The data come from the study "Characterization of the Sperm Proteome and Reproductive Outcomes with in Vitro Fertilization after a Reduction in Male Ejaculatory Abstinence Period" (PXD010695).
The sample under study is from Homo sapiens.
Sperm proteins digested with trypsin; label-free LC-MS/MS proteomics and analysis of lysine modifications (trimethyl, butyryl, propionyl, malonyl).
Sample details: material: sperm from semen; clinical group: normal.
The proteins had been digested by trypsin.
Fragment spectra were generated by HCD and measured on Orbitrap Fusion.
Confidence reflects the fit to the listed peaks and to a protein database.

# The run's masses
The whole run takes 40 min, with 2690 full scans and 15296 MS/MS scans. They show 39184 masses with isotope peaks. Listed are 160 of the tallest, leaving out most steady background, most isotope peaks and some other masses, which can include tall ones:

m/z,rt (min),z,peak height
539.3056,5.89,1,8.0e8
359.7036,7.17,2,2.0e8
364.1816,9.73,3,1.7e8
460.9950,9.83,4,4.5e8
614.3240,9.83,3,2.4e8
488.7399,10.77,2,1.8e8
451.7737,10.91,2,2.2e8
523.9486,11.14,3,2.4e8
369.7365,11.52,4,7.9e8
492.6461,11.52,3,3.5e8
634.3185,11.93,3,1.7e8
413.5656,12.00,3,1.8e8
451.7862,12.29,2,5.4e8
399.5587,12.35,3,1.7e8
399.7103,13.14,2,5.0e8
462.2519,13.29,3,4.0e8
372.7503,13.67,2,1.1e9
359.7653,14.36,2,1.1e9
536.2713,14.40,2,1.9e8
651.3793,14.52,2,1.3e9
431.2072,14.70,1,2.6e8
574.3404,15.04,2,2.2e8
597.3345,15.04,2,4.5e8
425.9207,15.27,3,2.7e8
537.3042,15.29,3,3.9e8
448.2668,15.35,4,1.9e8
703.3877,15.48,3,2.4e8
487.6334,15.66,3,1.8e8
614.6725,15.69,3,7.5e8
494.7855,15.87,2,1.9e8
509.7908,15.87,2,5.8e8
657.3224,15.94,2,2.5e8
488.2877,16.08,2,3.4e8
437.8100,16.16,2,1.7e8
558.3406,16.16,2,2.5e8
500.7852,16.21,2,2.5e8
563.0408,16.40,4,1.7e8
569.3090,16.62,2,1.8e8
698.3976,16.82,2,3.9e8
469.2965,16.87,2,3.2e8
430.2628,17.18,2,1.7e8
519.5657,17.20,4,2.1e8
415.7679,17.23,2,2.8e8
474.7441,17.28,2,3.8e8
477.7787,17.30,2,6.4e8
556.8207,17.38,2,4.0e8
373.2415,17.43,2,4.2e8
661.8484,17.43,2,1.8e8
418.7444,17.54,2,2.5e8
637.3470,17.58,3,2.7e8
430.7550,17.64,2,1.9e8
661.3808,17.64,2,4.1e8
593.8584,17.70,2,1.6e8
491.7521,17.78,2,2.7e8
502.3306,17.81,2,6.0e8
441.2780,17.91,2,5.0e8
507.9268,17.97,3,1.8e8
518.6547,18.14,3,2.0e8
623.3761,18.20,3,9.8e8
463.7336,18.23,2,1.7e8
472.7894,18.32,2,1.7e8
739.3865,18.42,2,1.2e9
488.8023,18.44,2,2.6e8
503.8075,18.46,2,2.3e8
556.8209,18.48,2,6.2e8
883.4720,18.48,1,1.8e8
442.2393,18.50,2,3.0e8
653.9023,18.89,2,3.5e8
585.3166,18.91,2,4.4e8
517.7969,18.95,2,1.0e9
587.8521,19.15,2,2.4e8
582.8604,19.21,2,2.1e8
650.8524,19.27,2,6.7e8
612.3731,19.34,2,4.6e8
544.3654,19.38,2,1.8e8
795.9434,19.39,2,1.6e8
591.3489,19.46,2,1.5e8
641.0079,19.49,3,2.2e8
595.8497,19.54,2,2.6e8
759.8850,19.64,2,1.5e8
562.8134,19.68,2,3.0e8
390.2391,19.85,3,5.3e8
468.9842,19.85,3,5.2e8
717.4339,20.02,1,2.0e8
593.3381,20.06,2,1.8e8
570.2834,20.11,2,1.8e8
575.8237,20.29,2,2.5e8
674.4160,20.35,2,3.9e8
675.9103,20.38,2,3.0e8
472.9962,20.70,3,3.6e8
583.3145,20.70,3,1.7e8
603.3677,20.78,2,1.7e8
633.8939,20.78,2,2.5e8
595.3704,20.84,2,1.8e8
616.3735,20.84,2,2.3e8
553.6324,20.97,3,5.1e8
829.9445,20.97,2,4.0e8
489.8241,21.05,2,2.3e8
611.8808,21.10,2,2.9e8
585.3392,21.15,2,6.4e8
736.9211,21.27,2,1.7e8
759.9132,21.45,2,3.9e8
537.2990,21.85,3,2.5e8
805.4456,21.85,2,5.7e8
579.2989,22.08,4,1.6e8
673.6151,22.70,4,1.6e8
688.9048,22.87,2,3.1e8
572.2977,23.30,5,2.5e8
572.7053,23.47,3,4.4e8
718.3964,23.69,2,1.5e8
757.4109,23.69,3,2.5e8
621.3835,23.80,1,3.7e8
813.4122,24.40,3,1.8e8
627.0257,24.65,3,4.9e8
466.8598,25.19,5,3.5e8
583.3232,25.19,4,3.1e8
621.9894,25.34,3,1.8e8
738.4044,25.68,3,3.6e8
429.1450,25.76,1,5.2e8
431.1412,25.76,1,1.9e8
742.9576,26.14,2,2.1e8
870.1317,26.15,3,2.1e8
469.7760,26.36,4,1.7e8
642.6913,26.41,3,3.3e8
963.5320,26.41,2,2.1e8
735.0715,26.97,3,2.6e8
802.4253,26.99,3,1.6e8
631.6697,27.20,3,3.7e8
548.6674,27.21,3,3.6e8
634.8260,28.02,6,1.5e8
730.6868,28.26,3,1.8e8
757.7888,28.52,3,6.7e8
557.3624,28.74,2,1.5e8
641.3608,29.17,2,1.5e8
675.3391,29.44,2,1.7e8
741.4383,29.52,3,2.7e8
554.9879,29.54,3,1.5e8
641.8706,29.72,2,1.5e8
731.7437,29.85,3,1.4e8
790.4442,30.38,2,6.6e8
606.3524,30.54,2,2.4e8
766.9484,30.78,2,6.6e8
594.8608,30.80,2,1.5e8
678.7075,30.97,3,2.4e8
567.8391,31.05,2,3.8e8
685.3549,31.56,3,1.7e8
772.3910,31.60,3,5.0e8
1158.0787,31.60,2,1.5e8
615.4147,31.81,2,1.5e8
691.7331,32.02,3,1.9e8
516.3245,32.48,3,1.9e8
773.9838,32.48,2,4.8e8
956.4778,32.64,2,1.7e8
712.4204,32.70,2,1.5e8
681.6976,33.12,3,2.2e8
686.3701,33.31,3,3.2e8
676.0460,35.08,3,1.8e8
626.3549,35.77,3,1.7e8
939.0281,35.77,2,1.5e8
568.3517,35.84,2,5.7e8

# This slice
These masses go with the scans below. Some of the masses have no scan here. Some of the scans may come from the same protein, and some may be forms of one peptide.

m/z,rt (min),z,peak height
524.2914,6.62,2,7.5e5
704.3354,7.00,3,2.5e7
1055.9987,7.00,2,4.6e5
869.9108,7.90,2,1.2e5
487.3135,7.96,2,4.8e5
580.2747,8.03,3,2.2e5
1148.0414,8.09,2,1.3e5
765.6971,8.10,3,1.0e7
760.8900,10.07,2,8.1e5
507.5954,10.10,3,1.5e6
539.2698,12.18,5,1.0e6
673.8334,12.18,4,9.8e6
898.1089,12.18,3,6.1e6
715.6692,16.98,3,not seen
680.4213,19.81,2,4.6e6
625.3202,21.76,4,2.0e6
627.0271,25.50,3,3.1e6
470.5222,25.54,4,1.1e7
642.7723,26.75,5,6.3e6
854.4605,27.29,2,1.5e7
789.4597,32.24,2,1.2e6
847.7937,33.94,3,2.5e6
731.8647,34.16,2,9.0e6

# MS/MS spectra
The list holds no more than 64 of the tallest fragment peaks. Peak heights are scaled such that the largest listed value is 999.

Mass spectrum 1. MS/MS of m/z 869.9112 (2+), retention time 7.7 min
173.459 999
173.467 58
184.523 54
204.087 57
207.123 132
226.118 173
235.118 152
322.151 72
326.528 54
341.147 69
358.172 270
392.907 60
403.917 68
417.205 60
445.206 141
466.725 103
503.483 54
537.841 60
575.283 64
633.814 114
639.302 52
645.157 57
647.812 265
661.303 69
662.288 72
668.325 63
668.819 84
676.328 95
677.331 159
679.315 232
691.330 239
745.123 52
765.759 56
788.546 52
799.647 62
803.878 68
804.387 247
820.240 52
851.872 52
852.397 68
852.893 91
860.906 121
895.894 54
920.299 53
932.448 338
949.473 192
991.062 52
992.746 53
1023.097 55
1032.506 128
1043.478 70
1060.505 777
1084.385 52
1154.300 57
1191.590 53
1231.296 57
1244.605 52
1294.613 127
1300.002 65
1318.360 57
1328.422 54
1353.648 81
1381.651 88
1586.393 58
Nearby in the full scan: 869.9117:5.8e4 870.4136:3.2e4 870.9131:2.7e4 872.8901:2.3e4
Matches: {"(tmt)-GC(cam)QTQQQPHSPQN": "99%"}
Marked peaks:
mz,ion
207.123,internal PH-CO
226.118,internal QP
235.118,internal PH
322.151,internal PHS
341.147,y3-NH3
358.172,y3
445.206,y4
575.283,b3
639.302,b9-NH3²⁺
647.812,b9²⁺
661.303,y6-H2O
662.288,y6-NH3
676.328,b4
679.315,y6
691.330,b10²⁺
803.878,b12²⁺
804.387,b5
860.906,precursor-H2O²⁺
932.448,b6
1032.506,a7
1043.478,b7-NH3
1060.505,b7
1294.613,b9
1353.648,a10
1381.651,b10

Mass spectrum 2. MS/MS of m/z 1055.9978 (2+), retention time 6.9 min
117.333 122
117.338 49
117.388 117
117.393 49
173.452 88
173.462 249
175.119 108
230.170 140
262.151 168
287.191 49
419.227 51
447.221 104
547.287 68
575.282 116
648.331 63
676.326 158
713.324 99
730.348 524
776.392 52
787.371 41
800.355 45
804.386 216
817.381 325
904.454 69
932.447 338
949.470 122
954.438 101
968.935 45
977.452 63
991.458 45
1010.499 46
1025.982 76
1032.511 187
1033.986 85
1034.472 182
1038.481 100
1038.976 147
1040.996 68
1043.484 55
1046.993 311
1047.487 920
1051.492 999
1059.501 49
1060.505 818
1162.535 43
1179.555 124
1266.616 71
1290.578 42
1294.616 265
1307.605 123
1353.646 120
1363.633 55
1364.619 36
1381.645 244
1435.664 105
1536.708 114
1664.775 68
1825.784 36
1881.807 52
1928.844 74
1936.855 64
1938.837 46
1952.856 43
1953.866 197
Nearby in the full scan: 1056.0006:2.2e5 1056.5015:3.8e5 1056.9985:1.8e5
Against scan 1, the neutral mass is about 372.17 Da heavier. The peaks in common include that scan's b3, b4, b5, b6, b7, b9 and b10. Shifted by that mass: that scan's y3 to 730.348 (y6 here), y4 to 817.381 (y7 here), y6 to 1051.492 (y9 here).
Matches: {"(tmt)-GC(cam)QTQQQPHSPQNESR": "99%"}
Marked peaks:
mz,ion
175.119,y1
230.170,cleaved tag
262.151,y2
287.191,b1
419.227,a2
447.221,b2
547.287,a3
575.282,b3
648.331,a4
676.326,b4
713.324,y6-NH3
730.348,y6
776.392,a5
800.355,y7-NH3
804.386,b5
817.381,y7
904.454,a6
932.447,b6
954.438,y8
968.935,b15²⁺
1032.511,a7
1034.472,y9-NH3
1043.484,b7-NH3
1046.993,precursor-H2O²⁺
1047.487,precursor-NH3²⁺
1051.492,y9
1060.505,b7
1179.555,y10
1266.616,a9
1290.578,y11-NH3
1294.616,b9
1307.605,y11
1353.646,a10
1363.633,b10-H2O
1364.619,b10-NH3
1381.645,b10
1435.664,y12
1536.708,y13
1664.775,y14

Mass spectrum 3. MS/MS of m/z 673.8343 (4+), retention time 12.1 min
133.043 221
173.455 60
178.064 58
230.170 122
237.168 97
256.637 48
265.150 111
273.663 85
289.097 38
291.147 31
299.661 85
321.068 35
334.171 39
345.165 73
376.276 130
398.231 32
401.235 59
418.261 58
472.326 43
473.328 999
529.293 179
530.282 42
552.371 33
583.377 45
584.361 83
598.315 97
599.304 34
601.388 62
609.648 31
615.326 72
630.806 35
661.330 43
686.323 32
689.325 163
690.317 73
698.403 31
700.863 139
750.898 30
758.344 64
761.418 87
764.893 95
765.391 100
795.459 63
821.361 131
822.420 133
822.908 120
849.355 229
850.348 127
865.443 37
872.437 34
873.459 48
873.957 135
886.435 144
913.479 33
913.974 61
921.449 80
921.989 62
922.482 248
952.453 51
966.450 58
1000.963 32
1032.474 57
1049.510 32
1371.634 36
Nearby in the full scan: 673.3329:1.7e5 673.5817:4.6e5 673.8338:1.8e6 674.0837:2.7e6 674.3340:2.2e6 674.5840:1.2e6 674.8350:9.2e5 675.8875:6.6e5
Matches: {"(tmt)-GNQC(cam)C(cam)PPK(tmt)QN(deam)QC(cam)C(cam)QPK(tmt)": "85%", "(tmt)-GNQC(cam)C(cam)PPK(tmt)Q(deam)NQC(cam)C(cam)QPK(tmt)": "5%"}
Marked peaks (top candidate):
mz,ion
133.043,imm(C(cam))
230.170,cleaved tag
237.168,y2²⁺
289.097,internal QC(cam)
321.068,internal C(cam)C(cam)
376.276,y1
401.235,b2
473.328,y2
529.293,b3
552.371,internal PPK(tmt)
583.377,y3-H2O
584.361,y3-NH3
601.388,y3
615.326,y11³⁺
661.330,a4
689.325,b4
698.403,internal PK(tmt)QN(deam)
700.863,b8²⁺
761.418,y4
764.893,b9²⁺
765.391,b9²⁺+i
795.459,internal PPK(tmt)QN(deam)
821.361,a5
849.355,b5
865.443,y10-NH3²⁺
873.957,y10²⁺
886.435,b11²⁺
913.974,y11-NH3²⁺
921.449,y5
922.482,y11²⁺
966.450,b12²⁺
1032.474,y6-NH3
1049.510,y6

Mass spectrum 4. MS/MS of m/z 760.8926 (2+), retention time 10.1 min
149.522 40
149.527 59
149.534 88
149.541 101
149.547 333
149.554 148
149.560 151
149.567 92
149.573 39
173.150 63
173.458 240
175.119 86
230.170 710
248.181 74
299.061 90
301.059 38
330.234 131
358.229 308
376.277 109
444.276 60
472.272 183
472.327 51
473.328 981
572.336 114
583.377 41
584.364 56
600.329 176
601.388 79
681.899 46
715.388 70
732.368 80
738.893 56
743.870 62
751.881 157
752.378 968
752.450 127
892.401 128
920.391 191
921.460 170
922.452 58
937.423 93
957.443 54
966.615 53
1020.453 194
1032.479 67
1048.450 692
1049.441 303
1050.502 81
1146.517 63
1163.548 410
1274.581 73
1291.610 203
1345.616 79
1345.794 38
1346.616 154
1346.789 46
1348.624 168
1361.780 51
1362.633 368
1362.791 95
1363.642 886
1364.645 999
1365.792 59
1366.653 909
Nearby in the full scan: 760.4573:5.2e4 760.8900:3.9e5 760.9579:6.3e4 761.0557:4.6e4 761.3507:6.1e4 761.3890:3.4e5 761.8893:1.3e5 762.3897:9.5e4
Relative to scan 3, the neutral mass is about 1171.54 Da lighter. Recurring here: that scan's y1, y2 and y3.
Matches: {"(tmt)-QNQC(cam)C(cam)QPK(tmt)": "99%"}
Marked peaks:
mz,ion
230.170,cleaved tag
330.234,a1
358.229,b1
376.277,y1
444.276,a2
472.272,b2
473.328,y2
572.336,a3
583.377,y3-H2O
584.364,y3-NH3
600.329,b3
601.388,y3
751.881,precursor-H2O²⁺
752.378,precursor-NH3²⁺
892.401,a5
920.391,b5
1020.453,a6
1032.479,y6-NH3
1048.450,b6
1146.517,y7-NH3
1163.548,y7

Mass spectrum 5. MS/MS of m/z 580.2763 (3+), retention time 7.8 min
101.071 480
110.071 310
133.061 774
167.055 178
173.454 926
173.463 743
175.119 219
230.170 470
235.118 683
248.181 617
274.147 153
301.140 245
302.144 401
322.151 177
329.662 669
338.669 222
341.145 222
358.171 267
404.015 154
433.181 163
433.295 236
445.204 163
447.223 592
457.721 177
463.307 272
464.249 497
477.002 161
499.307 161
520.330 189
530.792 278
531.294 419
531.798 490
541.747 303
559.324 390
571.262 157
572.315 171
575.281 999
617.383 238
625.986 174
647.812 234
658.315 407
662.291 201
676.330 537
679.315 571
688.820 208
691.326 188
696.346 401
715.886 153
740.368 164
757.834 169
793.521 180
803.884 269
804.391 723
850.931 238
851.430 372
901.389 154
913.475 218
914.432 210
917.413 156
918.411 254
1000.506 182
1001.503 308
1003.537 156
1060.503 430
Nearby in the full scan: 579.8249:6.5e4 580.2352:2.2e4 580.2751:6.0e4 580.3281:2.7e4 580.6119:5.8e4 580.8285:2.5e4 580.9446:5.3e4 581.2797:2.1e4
The same neutral mass as scan 1, in a different charge state and at about the same time. The peaks in common include that scan's b5, b7, b9²⁺, b10²⁺, b12²⁺, y3, y4 and y6.
Matches: {"(tmt)-GC(cam)QTQQQPHSPQN": "99%"}
Marked peaks:
mz,ion
101.071,imm(Q)
110.071,imm(H)
133.061,y1
230.170,cleaved tag
322.151,internal PHS
341.145,y3-NH3
358.171,y3
445.204,y4
447.223,b2
575.281,b3
647.812,b9²⁺
658.315,b4-H2O
662.291,y6-NH3
676.330,b4
679.315,y6
691.326,b10²⁺
803.884,b12²⁺
804.391,b5
914.432,b6-H2O
917.413,y8-H2O
918.411,y8-NH3
1060.503,b7

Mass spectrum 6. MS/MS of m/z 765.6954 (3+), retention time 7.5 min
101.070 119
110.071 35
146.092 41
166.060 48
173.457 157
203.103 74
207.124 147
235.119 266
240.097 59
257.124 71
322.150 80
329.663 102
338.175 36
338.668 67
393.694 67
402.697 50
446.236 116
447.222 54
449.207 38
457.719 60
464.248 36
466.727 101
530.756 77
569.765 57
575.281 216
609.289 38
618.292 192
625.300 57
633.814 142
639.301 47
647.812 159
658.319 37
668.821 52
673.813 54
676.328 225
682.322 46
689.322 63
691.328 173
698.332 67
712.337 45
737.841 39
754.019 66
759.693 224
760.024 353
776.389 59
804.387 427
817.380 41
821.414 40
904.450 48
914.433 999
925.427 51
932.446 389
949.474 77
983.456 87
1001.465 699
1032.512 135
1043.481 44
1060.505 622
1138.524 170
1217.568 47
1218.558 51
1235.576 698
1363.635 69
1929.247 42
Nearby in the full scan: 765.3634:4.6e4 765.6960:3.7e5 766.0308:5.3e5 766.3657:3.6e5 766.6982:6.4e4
Relative to scan 2, the neutral mass is about 184.08 Da heavier. The peaks in common include scan 2's b2, b3, b4, b5, b6 and b7. Shifted by that mass: that scan's y2 to 446.236 (y4 here), y6 to 914.433 (y8 here), y7 to 1001.465 (y9 here), y8 to 1138.524 (y10 here), y9 to 1235.576 (y11 here).
Matches: {"(tmt)-GC(cam)QTQQQPHSPQNESRPS": "99%"}
Marked peaks:
mz,ion
101.070,imm(Q)
110.071,imm(H)
203.103,y2
207.124,internal PH-CO
235.119,internal PH
257.124,internal QQ
322.150,internal PHS
446.236,y4
447.222,b2
449.207,y8-NH3²⁺
457.719,y8²⁺
569.765,y10²⁺
575.281,b3
609.289,y11-H2O²⁺
618.292,y11²⁺
639.301,b9-NH3²⁺
647.812,b9²⁺
658.319,b4-H2O
673.813,y12-NH3²⁺
676.328,b4
682.322,y12²⁺
689.322,y6
691.328,b10²⁺
712.337,internal PQNESR
737.841,y13-NH3²⁺
759.693,precursor-H2O³⁺
760.024,precursor-NH3³⁺
776.389,a5
804.387,b5
817.380,y7
904.450,a6
914.433,y8
925.427,b14²⁺
932.446,b6
983.456,y9-H2O
1001.465,y9
1032.512,a7
1043.481,b7-NH3
1060.505,b7
1138.524,y10
1217.568,y11-H2O
1218.558,y11-NH3
1235.576,y11
1363.635,y12

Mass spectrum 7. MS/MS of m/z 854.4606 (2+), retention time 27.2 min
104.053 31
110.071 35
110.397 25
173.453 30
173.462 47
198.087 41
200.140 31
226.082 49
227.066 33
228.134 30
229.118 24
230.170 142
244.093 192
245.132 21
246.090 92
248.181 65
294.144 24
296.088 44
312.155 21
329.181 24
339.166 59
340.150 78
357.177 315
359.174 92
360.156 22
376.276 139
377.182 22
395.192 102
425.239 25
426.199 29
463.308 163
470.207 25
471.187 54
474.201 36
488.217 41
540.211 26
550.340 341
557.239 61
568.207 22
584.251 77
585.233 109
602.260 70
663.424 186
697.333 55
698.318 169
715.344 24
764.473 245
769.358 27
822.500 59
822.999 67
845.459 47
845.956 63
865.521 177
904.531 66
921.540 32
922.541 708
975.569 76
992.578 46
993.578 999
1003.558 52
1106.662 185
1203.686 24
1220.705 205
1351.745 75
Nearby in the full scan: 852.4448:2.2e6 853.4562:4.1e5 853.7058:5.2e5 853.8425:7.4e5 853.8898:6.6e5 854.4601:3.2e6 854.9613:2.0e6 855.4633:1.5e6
Matches: unidentified

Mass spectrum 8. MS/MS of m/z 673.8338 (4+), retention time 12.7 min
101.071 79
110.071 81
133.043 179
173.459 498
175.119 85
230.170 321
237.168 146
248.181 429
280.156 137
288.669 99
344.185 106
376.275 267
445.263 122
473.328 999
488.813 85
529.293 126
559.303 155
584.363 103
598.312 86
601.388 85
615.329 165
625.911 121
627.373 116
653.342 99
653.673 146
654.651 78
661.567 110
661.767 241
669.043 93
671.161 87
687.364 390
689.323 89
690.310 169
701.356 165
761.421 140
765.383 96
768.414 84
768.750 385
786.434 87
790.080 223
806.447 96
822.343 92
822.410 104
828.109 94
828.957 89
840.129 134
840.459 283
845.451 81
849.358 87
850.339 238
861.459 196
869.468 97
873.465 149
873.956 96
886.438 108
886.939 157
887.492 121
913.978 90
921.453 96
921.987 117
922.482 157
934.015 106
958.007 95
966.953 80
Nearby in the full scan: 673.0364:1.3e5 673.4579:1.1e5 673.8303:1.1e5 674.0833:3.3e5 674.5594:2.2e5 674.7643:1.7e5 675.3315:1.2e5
Matches: {"(tmt)-GN(deam)QC(cam)C(cam)PPK(tmt)QNQC(cam)C(cam)QPK(tmt)": "35%", "(tmt)-GNQC(cam)C(cam)PPK(tmt)Q(deam)NQC(cam)C(cam)QPK(tmt)": "10%", "(tmt)-GNQ(deam)C(cam)C(cam)PPK(tmt)QNQC(cam)C(cam)QPK(tmt)": "10%", "(tmt)-GNQC(cam)C(cam)PPK(tmt)QN(deam)QC(cam)C(cam)QPK(tmt)": "5%", "another sequence or form": "40%"}
Marked peaks (top candidate):
mz,ion
101.071,imm(Q)
133.043,imm(C(cam))
230.170,cleaved tag
237.168,y2²⁺
376.275,y1
473.328,y2
584.363,y3-NH3
601.388,y3
690.310,b4
701.356,b8²⁺
761.421,y4
765.383,b9²⁺
822.343,a5
822.410,b10²⁺
850.339,b5
873.465,y10²⁺
886.438,b11²⁺
886.939,b11²⁺+i
921.453,y5
921.987,y11²⁺
922.482,y11²⁺+i

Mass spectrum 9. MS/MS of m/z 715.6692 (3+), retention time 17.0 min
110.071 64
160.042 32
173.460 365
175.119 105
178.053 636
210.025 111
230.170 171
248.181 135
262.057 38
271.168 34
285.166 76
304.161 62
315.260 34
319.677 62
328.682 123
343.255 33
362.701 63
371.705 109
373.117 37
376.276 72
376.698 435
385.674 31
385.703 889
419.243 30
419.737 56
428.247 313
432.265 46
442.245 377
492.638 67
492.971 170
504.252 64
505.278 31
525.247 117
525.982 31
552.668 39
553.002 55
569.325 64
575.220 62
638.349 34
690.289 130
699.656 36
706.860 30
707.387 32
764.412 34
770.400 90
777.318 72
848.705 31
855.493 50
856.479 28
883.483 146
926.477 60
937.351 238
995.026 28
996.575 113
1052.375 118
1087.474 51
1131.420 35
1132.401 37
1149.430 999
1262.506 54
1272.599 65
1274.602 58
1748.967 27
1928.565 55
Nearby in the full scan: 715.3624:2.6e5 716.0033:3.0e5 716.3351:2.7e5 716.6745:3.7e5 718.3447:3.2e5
Matches: {"(tmt)-TTHSNLLPDC(cam)SPC(cam)EER": "99%"}
Marked peaks:
mz,ion
110.071,imm(H)
175.119,y1
230.170,cleaved tag
285.166,b3²⁺
304.161,y2
319.677,b4-H2O²⁺
328.682,b4²⁺
373.117,internal PDC(cam)
376.698,b5-H2O²⁺
385.703,b5²⁺
428.247,internal SNLL
432.265,b2
442.245,b6²⁺
569.325,b3
575.220,y9²⁺
638.349,b4-H2O
690.289,y5
770.400,b5
777.318,y6
855.493,a6
883.483,b6
937.351,y7
996.575,b7
1052.375,y8
1131.420,y9-H2O
1132.401,y9-NH3
1149.430,y9
1262.506,y10

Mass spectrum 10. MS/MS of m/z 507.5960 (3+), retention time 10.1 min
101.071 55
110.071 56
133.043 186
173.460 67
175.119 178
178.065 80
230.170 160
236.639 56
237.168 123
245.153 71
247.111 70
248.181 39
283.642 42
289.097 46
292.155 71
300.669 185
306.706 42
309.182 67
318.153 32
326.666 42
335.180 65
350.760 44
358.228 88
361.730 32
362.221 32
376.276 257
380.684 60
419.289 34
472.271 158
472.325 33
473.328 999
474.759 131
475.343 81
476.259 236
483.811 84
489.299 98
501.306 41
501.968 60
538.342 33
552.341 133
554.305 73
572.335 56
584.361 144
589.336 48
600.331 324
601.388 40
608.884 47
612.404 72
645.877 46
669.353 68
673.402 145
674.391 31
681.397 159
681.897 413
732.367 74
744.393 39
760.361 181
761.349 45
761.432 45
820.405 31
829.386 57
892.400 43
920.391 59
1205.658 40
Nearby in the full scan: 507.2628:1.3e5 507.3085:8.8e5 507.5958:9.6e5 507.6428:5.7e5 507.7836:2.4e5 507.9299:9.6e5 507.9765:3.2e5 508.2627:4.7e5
Same neutral mass as scan 4, at another charge and at about the same time. Shared peaks include that scan's b1, b2, b3, b5, y1, y2 and y3.
Matches: {"(tmt)-QNQC(cam)C(cam)QPK(tmt)": "99%"}
Marked peaks:
mz,ion
101.071,imm(Q)
133.043,imm(C(cam))
230.170,cleaved tag
237.168,y2²⁺
358.228,b1
376.276,y1
472.271,b2
473.328,y2
572.335,a3
584.361,y3-NH3
600.331,b3
601.388,y3
732.367,a4
744.393,y4-NH3
760.361,b4
892.400,a5
920.391,b5

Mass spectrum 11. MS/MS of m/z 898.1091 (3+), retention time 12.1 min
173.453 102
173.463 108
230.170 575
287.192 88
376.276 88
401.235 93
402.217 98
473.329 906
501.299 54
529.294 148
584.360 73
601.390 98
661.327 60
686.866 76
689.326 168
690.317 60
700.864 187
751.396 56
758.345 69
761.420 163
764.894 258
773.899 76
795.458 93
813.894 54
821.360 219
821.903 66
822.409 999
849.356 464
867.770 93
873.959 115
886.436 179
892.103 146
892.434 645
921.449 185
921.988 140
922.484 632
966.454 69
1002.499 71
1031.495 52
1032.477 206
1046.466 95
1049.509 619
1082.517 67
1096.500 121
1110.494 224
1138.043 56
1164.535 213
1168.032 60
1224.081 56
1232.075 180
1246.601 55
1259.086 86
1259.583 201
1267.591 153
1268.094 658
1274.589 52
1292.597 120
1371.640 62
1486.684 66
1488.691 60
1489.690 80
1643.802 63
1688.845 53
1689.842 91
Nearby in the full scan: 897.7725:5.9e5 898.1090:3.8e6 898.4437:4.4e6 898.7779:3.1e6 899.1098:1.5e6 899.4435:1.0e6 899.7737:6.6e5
Same neutral mass as scan 3, at another charge and at about the same time. Recurring here: that scan's y1, y2, y3, y4, y5, y6, y10²⁺ and y11²⁺.
Matches: {"(tmt)-GNQC(cam)C(cam)PPK(tmt)QN(deam)QC(cam)C(cam)QPK(tmt)": "99%"}
Marked peaks:
mz,ion
230.170,cleaved tag
287.192,b1
376.276,y1
401.235,b2
473.329,y2
501.299,a3
529.294,b3
584.360,y3-NH3
601.390,y3
661.327,a4
689.326,b4
700.864,b8²⁺
761.420,y4
764.894,b9²⁺
795.458,internal PPK(tmt)QN(deam)
813.894,b10-NH3²⁺
821.360,a5
822.409,b10²⁺
849.356,b5
873.959,y10²⁺
886.436,b11²⁺
892.103,precursor-H2O³⁺
892.434,precursor-NH3³⁺
921.449,y5
922.484,y11²⁺
966.454,b12²⁺
1002.499,y12²⁺
1032.477,y6-NH3
1046.466,b13²⁺
1049.509,y6
1082.517,y13²⁺
1110.494,b14²⁺
1164.535,y7
1292.597,y8
1643.802,b10

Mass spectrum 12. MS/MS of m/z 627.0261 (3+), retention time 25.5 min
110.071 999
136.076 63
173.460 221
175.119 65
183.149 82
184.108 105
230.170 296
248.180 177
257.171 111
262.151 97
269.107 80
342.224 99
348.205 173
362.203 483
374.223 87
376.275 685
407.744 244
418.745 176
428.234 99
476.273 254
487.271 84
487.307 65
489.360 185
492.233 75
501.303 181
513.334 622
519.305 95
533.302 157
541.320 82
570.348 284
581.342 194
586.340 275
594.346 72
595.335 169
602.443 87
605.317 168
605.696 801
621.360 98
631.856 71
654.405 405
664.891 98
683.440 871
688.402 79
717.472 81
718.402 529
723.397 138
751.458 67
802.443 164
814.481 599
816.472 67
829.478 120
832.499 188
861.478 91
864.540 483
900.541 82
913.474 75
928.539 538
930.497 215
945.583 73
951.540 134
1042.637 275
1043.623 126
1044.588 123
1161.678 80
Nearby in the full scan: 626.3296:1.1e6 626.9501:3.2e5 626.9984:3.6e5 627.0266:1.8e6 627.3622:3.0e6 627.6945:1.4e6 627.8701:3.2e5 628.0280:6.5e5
Matches: {"(tmt)-M(ox)DLLPLHMGLHK(tmt)": "99%"}
Marked peaks:
mz,ion
110.071,imm(H)
230.170,cleaved tag
257.171,y2²⁺
269.107,internal HM
342.224,y4²⁺
348.205,internal PLH
376.275,y1
407.744,y5²⁺
428.234,b2-CH4SO
476.273,y6²⁺
492.233,b2
513.334,y2
533.302,b7²⁺
541.320,b3-CH4SO
581.342,y8²⁺
605.317,b3
605.696,precursor-CH4SO³⁺
654.405,b4-CH4SO
683.440,y4
718.402,b4
751.458,b5-CH4SO
814.481,y5
864.540,b6-CH4SO
900.541,a6
928.539,b6
951.540,y6
1161.678,y8

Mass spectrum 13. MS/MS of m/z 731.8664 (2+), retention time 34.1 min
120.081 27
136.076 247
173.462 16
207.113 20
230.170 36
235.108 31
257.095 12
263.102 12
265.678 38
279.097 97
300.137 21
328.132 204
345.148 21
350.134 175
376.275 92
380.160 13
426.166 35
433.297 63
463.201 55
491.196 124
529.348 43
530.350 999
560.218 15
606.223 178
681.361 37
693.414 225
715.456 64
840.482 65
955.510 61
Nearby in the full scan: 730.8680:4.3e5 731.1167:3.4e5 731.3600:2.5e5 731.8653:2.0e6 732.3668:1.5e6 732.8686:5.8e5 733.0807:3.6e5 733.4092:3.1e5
Matches: unknown

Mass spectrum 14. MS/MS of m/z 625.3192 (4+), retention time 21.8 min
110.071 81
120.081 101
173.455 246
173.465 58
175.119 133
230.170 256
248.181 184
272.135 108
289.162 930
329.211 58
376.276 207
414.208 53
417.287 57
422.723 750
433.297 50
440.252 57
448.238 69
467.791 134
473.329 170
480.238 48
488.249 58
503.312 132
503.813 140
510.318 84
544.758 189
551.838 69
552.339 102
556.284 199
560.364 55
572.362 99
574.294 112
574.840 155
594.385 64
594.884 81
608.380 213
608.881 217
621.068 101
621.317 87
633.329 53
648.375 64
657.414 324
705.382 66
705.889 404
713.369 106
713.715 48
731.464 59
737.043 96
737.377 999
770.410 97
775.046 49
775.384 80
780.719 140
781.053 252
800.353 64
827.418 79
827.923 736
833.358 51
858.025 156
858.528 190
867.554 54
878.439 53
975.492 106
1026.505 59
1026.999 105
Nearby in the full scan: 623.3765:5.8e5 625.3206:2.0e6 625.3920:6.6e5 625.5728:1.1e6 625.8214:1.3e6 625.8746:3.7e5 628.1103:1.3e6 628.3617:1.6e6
Matches: {"(tmt)-FK(tmt)VGEEFDEDNRGLDNR": "99%"}
Marked peaks:
mz,ion
120.081,imm(F)
175.119,y1
230.170,cleaved tag
272.135,y2-NH3
289.162,y2
414.208,y7-NH3²⁺
417.287,b3²⁺
422.723,y7²⁺
480.238,y8²⁺
510.318,b5²⁺
544.758,y9²⁺
556.284,y5-H2O
574.294,y5
574.840,b6²⁺
621.068,precursor-NH3⁴⁺
621.317,precursor-NH3⁴⁺+i
648.375,b7²⁺
705.889,b8²⁺
713.369,y6-NH3
737.377,b15³⁺
770.410,b9²⁺
775.384,b16³⁺
827.418,y7-NH3
827.923,b10²⁺
833.358,y14²⁺

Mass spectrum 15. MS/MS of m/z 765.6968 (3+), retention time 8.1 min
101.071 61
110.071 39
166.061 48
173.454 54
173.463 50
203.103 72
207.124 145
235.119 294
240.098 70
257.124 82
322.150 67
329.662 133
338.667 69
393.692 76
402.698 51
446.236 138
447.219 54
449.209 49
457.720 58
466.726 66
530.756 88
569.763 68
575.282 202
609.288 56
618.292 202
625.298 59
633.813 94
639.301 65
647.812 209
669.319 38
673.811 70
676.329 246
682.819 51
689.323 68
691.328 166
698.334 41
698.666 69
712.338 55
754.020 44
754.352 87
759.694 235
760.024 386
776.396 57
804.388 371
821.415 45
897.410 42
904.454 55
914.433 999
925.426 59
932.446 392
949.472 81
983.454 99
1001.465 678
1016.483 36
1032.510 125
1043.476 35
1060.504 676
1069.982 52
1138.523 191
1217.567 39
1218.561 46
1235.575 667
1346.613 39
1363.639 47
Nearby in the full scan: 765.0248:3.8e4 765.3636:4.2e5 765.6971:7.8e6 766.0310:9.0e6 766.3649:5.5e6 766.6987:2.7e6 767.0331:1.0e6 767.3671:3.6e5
Same precursor as scan 6. Shared peaks include that scan's y8, y8²⁺, y9, y10, y10²⁺, y11, y11²⁺ and y12.
Matches: {"(tmt)-GC(cam)QTQQQPHSPQNESRPS": "99%"}
Marked peaks:
mz,ion
101.071,imm(Q)
110.071,imm(H)
203.103,y2
207.124,internal PH-CO
235.119,internal PH
257.124,internal QQ
322.150,internal PHS
446.236,y4
447.219,b2
449.209,y8-NH3²⁺
457.720,y8²⁺
569.763,y10²⁺
575.282,b3
609.288,y11-H2O²⁺
618.292,y11²⁺
639.301,b9-NH3²⁺
647.812,b9²⁺
673.811,y12-NH3²⁺
676.329,b4
682.819,b10-NH3²⁺
689.323,y6
691.328,b10²⁺
712.338,internal PQNESR
759.694,precursor-H2O³⁺
760.024,precursor-NH3³⁺
776.396,a5
804.388,b5
897.410,y8-NH3
904.454,a6
914.433,y8
925.426,b14²⁺
932.446,b6
983.454,y9-H2O
1001.465,y9
1032.510,a7
1043.476,b7-NH3
1060.504,b7
1138.523,y10
1217.567,y11-H2O
1218.561,y11-H2O+i
1235.575,y11
1346.613,y12-NH3
1363.639,y12

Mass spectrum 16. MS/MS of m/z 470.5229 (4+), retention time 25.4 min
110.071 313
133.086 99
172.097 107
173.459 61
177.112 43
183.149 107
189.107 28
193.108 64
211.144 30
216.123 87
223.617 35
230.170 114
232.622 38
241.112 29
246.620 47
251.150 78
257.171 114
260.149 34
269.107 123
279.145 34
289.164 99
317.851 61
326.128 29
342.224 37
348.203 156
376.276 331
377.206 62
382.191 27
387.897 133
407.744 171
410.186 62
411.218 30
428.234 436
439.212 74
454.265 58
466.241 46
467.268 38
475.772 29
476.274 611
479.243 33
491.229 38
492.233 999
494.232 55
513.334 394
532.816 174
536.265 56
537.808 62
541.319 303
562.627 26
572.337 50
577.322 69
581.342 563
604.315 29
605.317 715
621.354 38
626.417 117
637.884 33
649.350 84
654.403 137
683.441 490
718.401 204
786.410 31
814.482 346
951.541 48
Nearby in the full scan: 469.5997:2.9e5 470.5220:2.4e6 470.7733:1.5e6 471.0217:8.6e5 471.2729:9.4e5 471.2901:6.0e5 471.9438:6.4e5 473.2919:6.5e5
Same neutral mass as scan 12, in a different charge state and at about the same time. Shared peaks include scan 12's y2²⁺, y4, y4²⁺, y5, y5²⁺, y6, y6²⁺ and y8²⁺.
Matches: {"(tmt)-M(ox)DLLPLHMGLHK(tmt)": "99%"}
Marked peaks:
mz,ion
110.071,imm(H)
183.149,internal LP-CO
211.144,internal LP
230.170,cleaved tag
241.112,internal HM-CO
251.150,internal LH
257.171,y2²⁺
269.107,internal HM
317.851,y6³⁺
326.128,internal HMG
342.224,y4²⁺
348.203,internal PLH
376.276,y1
377.206,b1
382.191,internal LHM
387.897,y8³⁺
407.744,y5²⁺
428.234,b2-CH4SO
439.212,internal LHMG
476.274,y6²⁺
479.243,internal PLHM
492.233,b2
513.334,y2
532.816,y7²⁺
536.265,internal PLHMG
541.319,b3-CH4SO
577.322,a3
581.342,y8²⁺
605.317,b3
626.417,y3
637.884,y9²⁺
649.350,internal PLHMGL
654.403,b4-CH4SO
683.441,y4
718.401,b4
814.482,y5
951.541,y6

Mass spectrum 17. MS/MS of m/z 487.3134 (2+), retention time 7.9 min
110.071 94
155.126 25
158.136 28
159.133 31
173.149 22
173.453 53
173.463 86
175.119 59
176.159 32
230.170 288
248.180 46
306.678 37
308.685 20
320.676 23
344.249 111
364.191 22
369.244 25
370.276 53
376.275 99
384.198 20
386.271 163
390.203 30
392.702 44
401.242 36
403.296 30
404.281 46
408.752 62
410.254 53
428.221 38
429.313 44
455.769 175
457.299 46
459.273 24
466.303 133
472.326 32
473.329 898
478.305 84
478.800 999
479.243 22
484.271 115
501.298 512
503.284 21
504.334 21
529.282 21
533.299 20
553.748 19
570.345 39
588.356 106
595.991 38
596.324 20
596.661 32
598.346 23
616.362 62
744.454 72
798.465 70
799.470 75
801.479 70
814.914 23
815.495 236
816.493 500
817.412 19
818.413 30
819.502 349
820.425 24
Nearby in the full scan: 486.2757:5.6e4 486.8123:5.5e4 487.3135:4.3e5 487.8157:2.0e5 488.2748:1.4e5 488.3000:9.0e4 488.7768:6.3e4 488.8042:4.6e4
Matches: unassigned

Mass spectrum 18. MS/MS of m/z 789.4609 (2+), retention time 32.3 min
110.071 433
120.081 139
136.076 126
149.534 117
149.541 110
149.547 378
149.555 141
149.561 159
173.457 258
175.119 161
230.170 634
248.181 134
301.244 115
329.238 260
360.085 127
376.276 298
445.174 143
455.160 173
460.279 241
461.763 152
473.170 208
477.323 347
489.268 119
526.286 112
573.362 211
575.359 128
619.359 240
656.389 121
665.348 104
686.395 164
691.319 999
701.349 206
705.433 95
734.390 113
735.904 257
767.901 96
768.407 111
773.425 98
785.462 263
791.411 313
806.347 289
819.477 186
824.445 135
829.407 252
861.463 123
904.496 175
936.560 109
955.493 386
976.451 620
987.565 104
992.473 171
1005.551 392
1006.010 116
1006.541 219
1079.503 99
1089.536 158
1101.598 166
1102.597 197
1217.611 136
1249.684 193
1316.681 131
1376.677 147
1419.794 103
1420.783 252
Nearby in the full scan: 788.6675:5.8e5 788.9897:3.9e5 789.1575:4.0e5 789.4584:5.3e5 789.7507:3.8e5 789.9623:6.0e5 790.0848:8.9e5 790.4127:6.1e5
Matches: {"(tmt)-VMIWNLDTK(tmt)": "99%"}
Marked peaks:
mz,ion
230.170,cleaved tag
301.244,a1
329.238,b1
376.276,y1
460.279,b2
477.323,y2
573.362,b3
705.433,y4
819.477,y5
1005.551,y6
1101.598,b7
1102.597,b7+i
1249.684,y8

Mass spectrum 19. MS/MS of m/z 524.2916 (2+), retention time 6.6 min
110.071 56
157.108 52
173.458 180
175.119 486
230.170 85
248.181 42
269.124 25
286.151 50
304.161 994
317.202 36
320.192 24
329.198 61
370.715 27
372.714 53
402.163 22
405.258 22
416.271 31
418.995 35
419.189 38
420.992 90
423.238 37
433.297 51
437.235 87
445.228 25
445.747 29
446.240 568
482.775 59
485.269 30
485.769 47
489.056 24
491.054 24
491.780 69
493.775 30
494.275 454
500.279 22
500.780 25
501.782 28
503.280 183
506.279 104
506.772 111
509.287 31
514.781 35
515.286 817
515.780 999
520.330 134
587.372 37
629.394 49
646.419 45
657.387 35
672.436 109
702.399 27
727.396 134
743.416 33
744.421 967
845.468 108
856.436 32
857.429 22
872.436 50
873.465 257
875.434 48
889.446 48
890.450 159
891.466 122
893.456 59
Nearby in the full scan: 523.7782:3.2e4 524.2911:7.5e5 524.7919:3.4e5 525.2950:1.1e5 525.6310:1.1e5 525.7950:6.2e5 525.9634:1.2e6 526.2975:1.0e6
Matches: {"(tmt)-SVGRDER": "85%", "another sequence or form": "15%"}
Marked peaks:
mz,ion
157.108,y1-H2O
175.119,y1
230.170,cleaved tag
286.151,y2-H2O
304.161,y2
317.202,b1
372.714,b5²⁺
402.163,y3-NH3
416.271,b2
419.189,y3
437.235,b6²⁺
515.286,precursor-H2O²⁺
515.780,precursor-NH3²⁺
629.394,b4
727.396,b5-NH3
744.421,b5
845.468,a6
856.436,b6-NH3
873.465,b6

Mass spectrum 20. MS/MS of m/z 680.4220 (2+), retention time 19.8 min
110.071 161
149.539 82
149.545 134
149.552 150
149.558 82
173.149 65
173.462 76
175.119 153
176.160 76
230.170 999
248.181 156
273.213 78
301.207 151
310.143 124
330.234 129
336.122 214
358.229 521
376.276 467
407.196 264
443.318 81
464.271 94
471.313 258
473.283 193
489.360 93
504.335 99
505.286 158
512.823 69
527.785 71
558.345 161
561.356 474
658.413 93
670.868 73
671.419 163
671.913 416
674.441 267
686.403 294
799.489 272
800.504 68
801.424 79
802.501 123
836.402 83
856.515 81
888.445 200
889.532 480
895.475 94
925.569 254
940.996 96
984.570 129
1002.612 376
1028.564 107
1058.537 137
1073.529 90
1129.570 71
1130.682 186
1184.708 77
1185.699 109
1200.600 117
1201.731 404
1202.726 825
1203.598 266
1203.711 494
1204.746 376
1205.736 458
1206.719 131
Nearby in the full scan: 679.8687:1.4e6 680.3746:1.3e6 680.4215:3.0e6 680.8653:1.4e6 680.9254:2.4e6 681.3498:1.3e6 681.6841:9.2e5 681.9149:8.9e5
Matches: {"(tmt)-QLSQLGQK(tmt)": "99%"}
Marked peaks:
mz,ion
230.170,cleaved tag
330.234,a1
358.229,b1
376.276,y1
443.318,a2
471.313,b2
504.335,y2
558.345,b3
561.356,y3
658.413,a4
671.419,precursor-H2O²⁺
671.913,precursor-NH3²⁺
674.441,y4
686.403,b4
799.489,b5
802.501,y5
856.515,b6
889.532,y6
984.570,b7
1002.612,y7

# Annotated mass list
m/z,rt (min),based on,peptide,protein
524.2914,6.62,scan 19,(tmt)-SVGRDER,TGM2
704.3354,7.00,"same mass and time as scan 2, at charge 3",(tmt)-GC(cam)QTQQQPHSPQNESR,SMCP
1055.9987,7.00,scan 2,(tmt)-GC(cam)QTQQQPHSPQNESR,SMCP
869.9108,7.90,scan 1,(tmt)-GC(cam)QTQQQPHSPQN,SMCP
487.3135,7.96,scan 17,unknown,-
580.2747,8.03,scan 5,(tmt)-GC(cam)QTQQQPHSPQN,SMCP
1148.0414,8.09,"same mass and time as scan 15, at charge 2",(tmt)-GC(cam)QTQQQPHSPQNESRPS,SMCP
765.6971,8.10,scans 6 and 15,(tmt)-GC(cam)QTQQQPHSPQNESRPS,SMCP
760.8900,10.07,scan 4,(tmt)-QNQC(cam)C(cam)QPK(tmt),SMCP
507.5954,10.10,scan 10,(tmt)-QNQC(cam)C(cam)QPK(tmt),SMCP
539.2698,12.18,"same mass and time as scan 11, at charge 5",(tmt)-GNQC(cam)C(cam)PPK(tmt)QN(deam)QC(cam)C(cam)QPK(tmt),SMCP
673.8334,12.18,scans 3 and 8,(tmt)-GNQC(cam)C(cam)PPK(tmt)QN(deam)QC(cam)C(cam)QPK(tmt) (site uncertain),SMCP
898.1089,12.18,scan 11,(tmt)-GNQC(cam)C(cam)PPK(tmt)QN(deam)QC(cam)C(cam)QPK(tmt),SMCP
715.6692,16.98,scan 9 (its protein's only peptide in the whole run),(tmt)-TTHSNLLPDC(cam)SPC(cam)EER,CAGE1 (rests on one peptide)
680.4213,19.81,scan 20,(tmt)-QLSQLGQK(tmt),SCFD1
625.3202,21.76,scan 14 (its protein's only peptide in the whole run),(tmt)-FK(tmt)VGEEFDEDNRGLDNR,RBP7 (rests on one peptide)
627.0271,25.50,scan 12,(tmt)-M(ox)DLLPLHMGLHK(tmt),TGM2
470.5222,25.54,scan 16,(tmt)-M(ox)DLLPLHMGLHK(tmt),TGM2
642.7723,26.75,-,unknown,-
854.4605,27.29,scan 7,unknown,-
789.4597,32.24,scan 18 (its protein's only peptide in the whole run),(tmt)-VMIWNLDTK(tmt),CORO2A (rests on one peptide)
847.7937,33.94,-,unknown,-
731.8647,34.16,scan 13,unknown,-

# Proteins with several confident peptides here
- Scans 1, 2, 3, 4, 5, 6, 10, 11 and 15: 5 peptides of Sperm mitochondrial-associated cysteine-rich protein (SMCP, P49901). These scans cover residues 31-46 and 98-115 of its 116 residues. Scan 8 may belong here too.
- Scans 12, 16 and 19: 2 peptides of Protein-glutamine gamma-glutamyltransferase 2 (TGM2, P21980). These scans cover residues 430-436 and 652-663 of its 687 residues.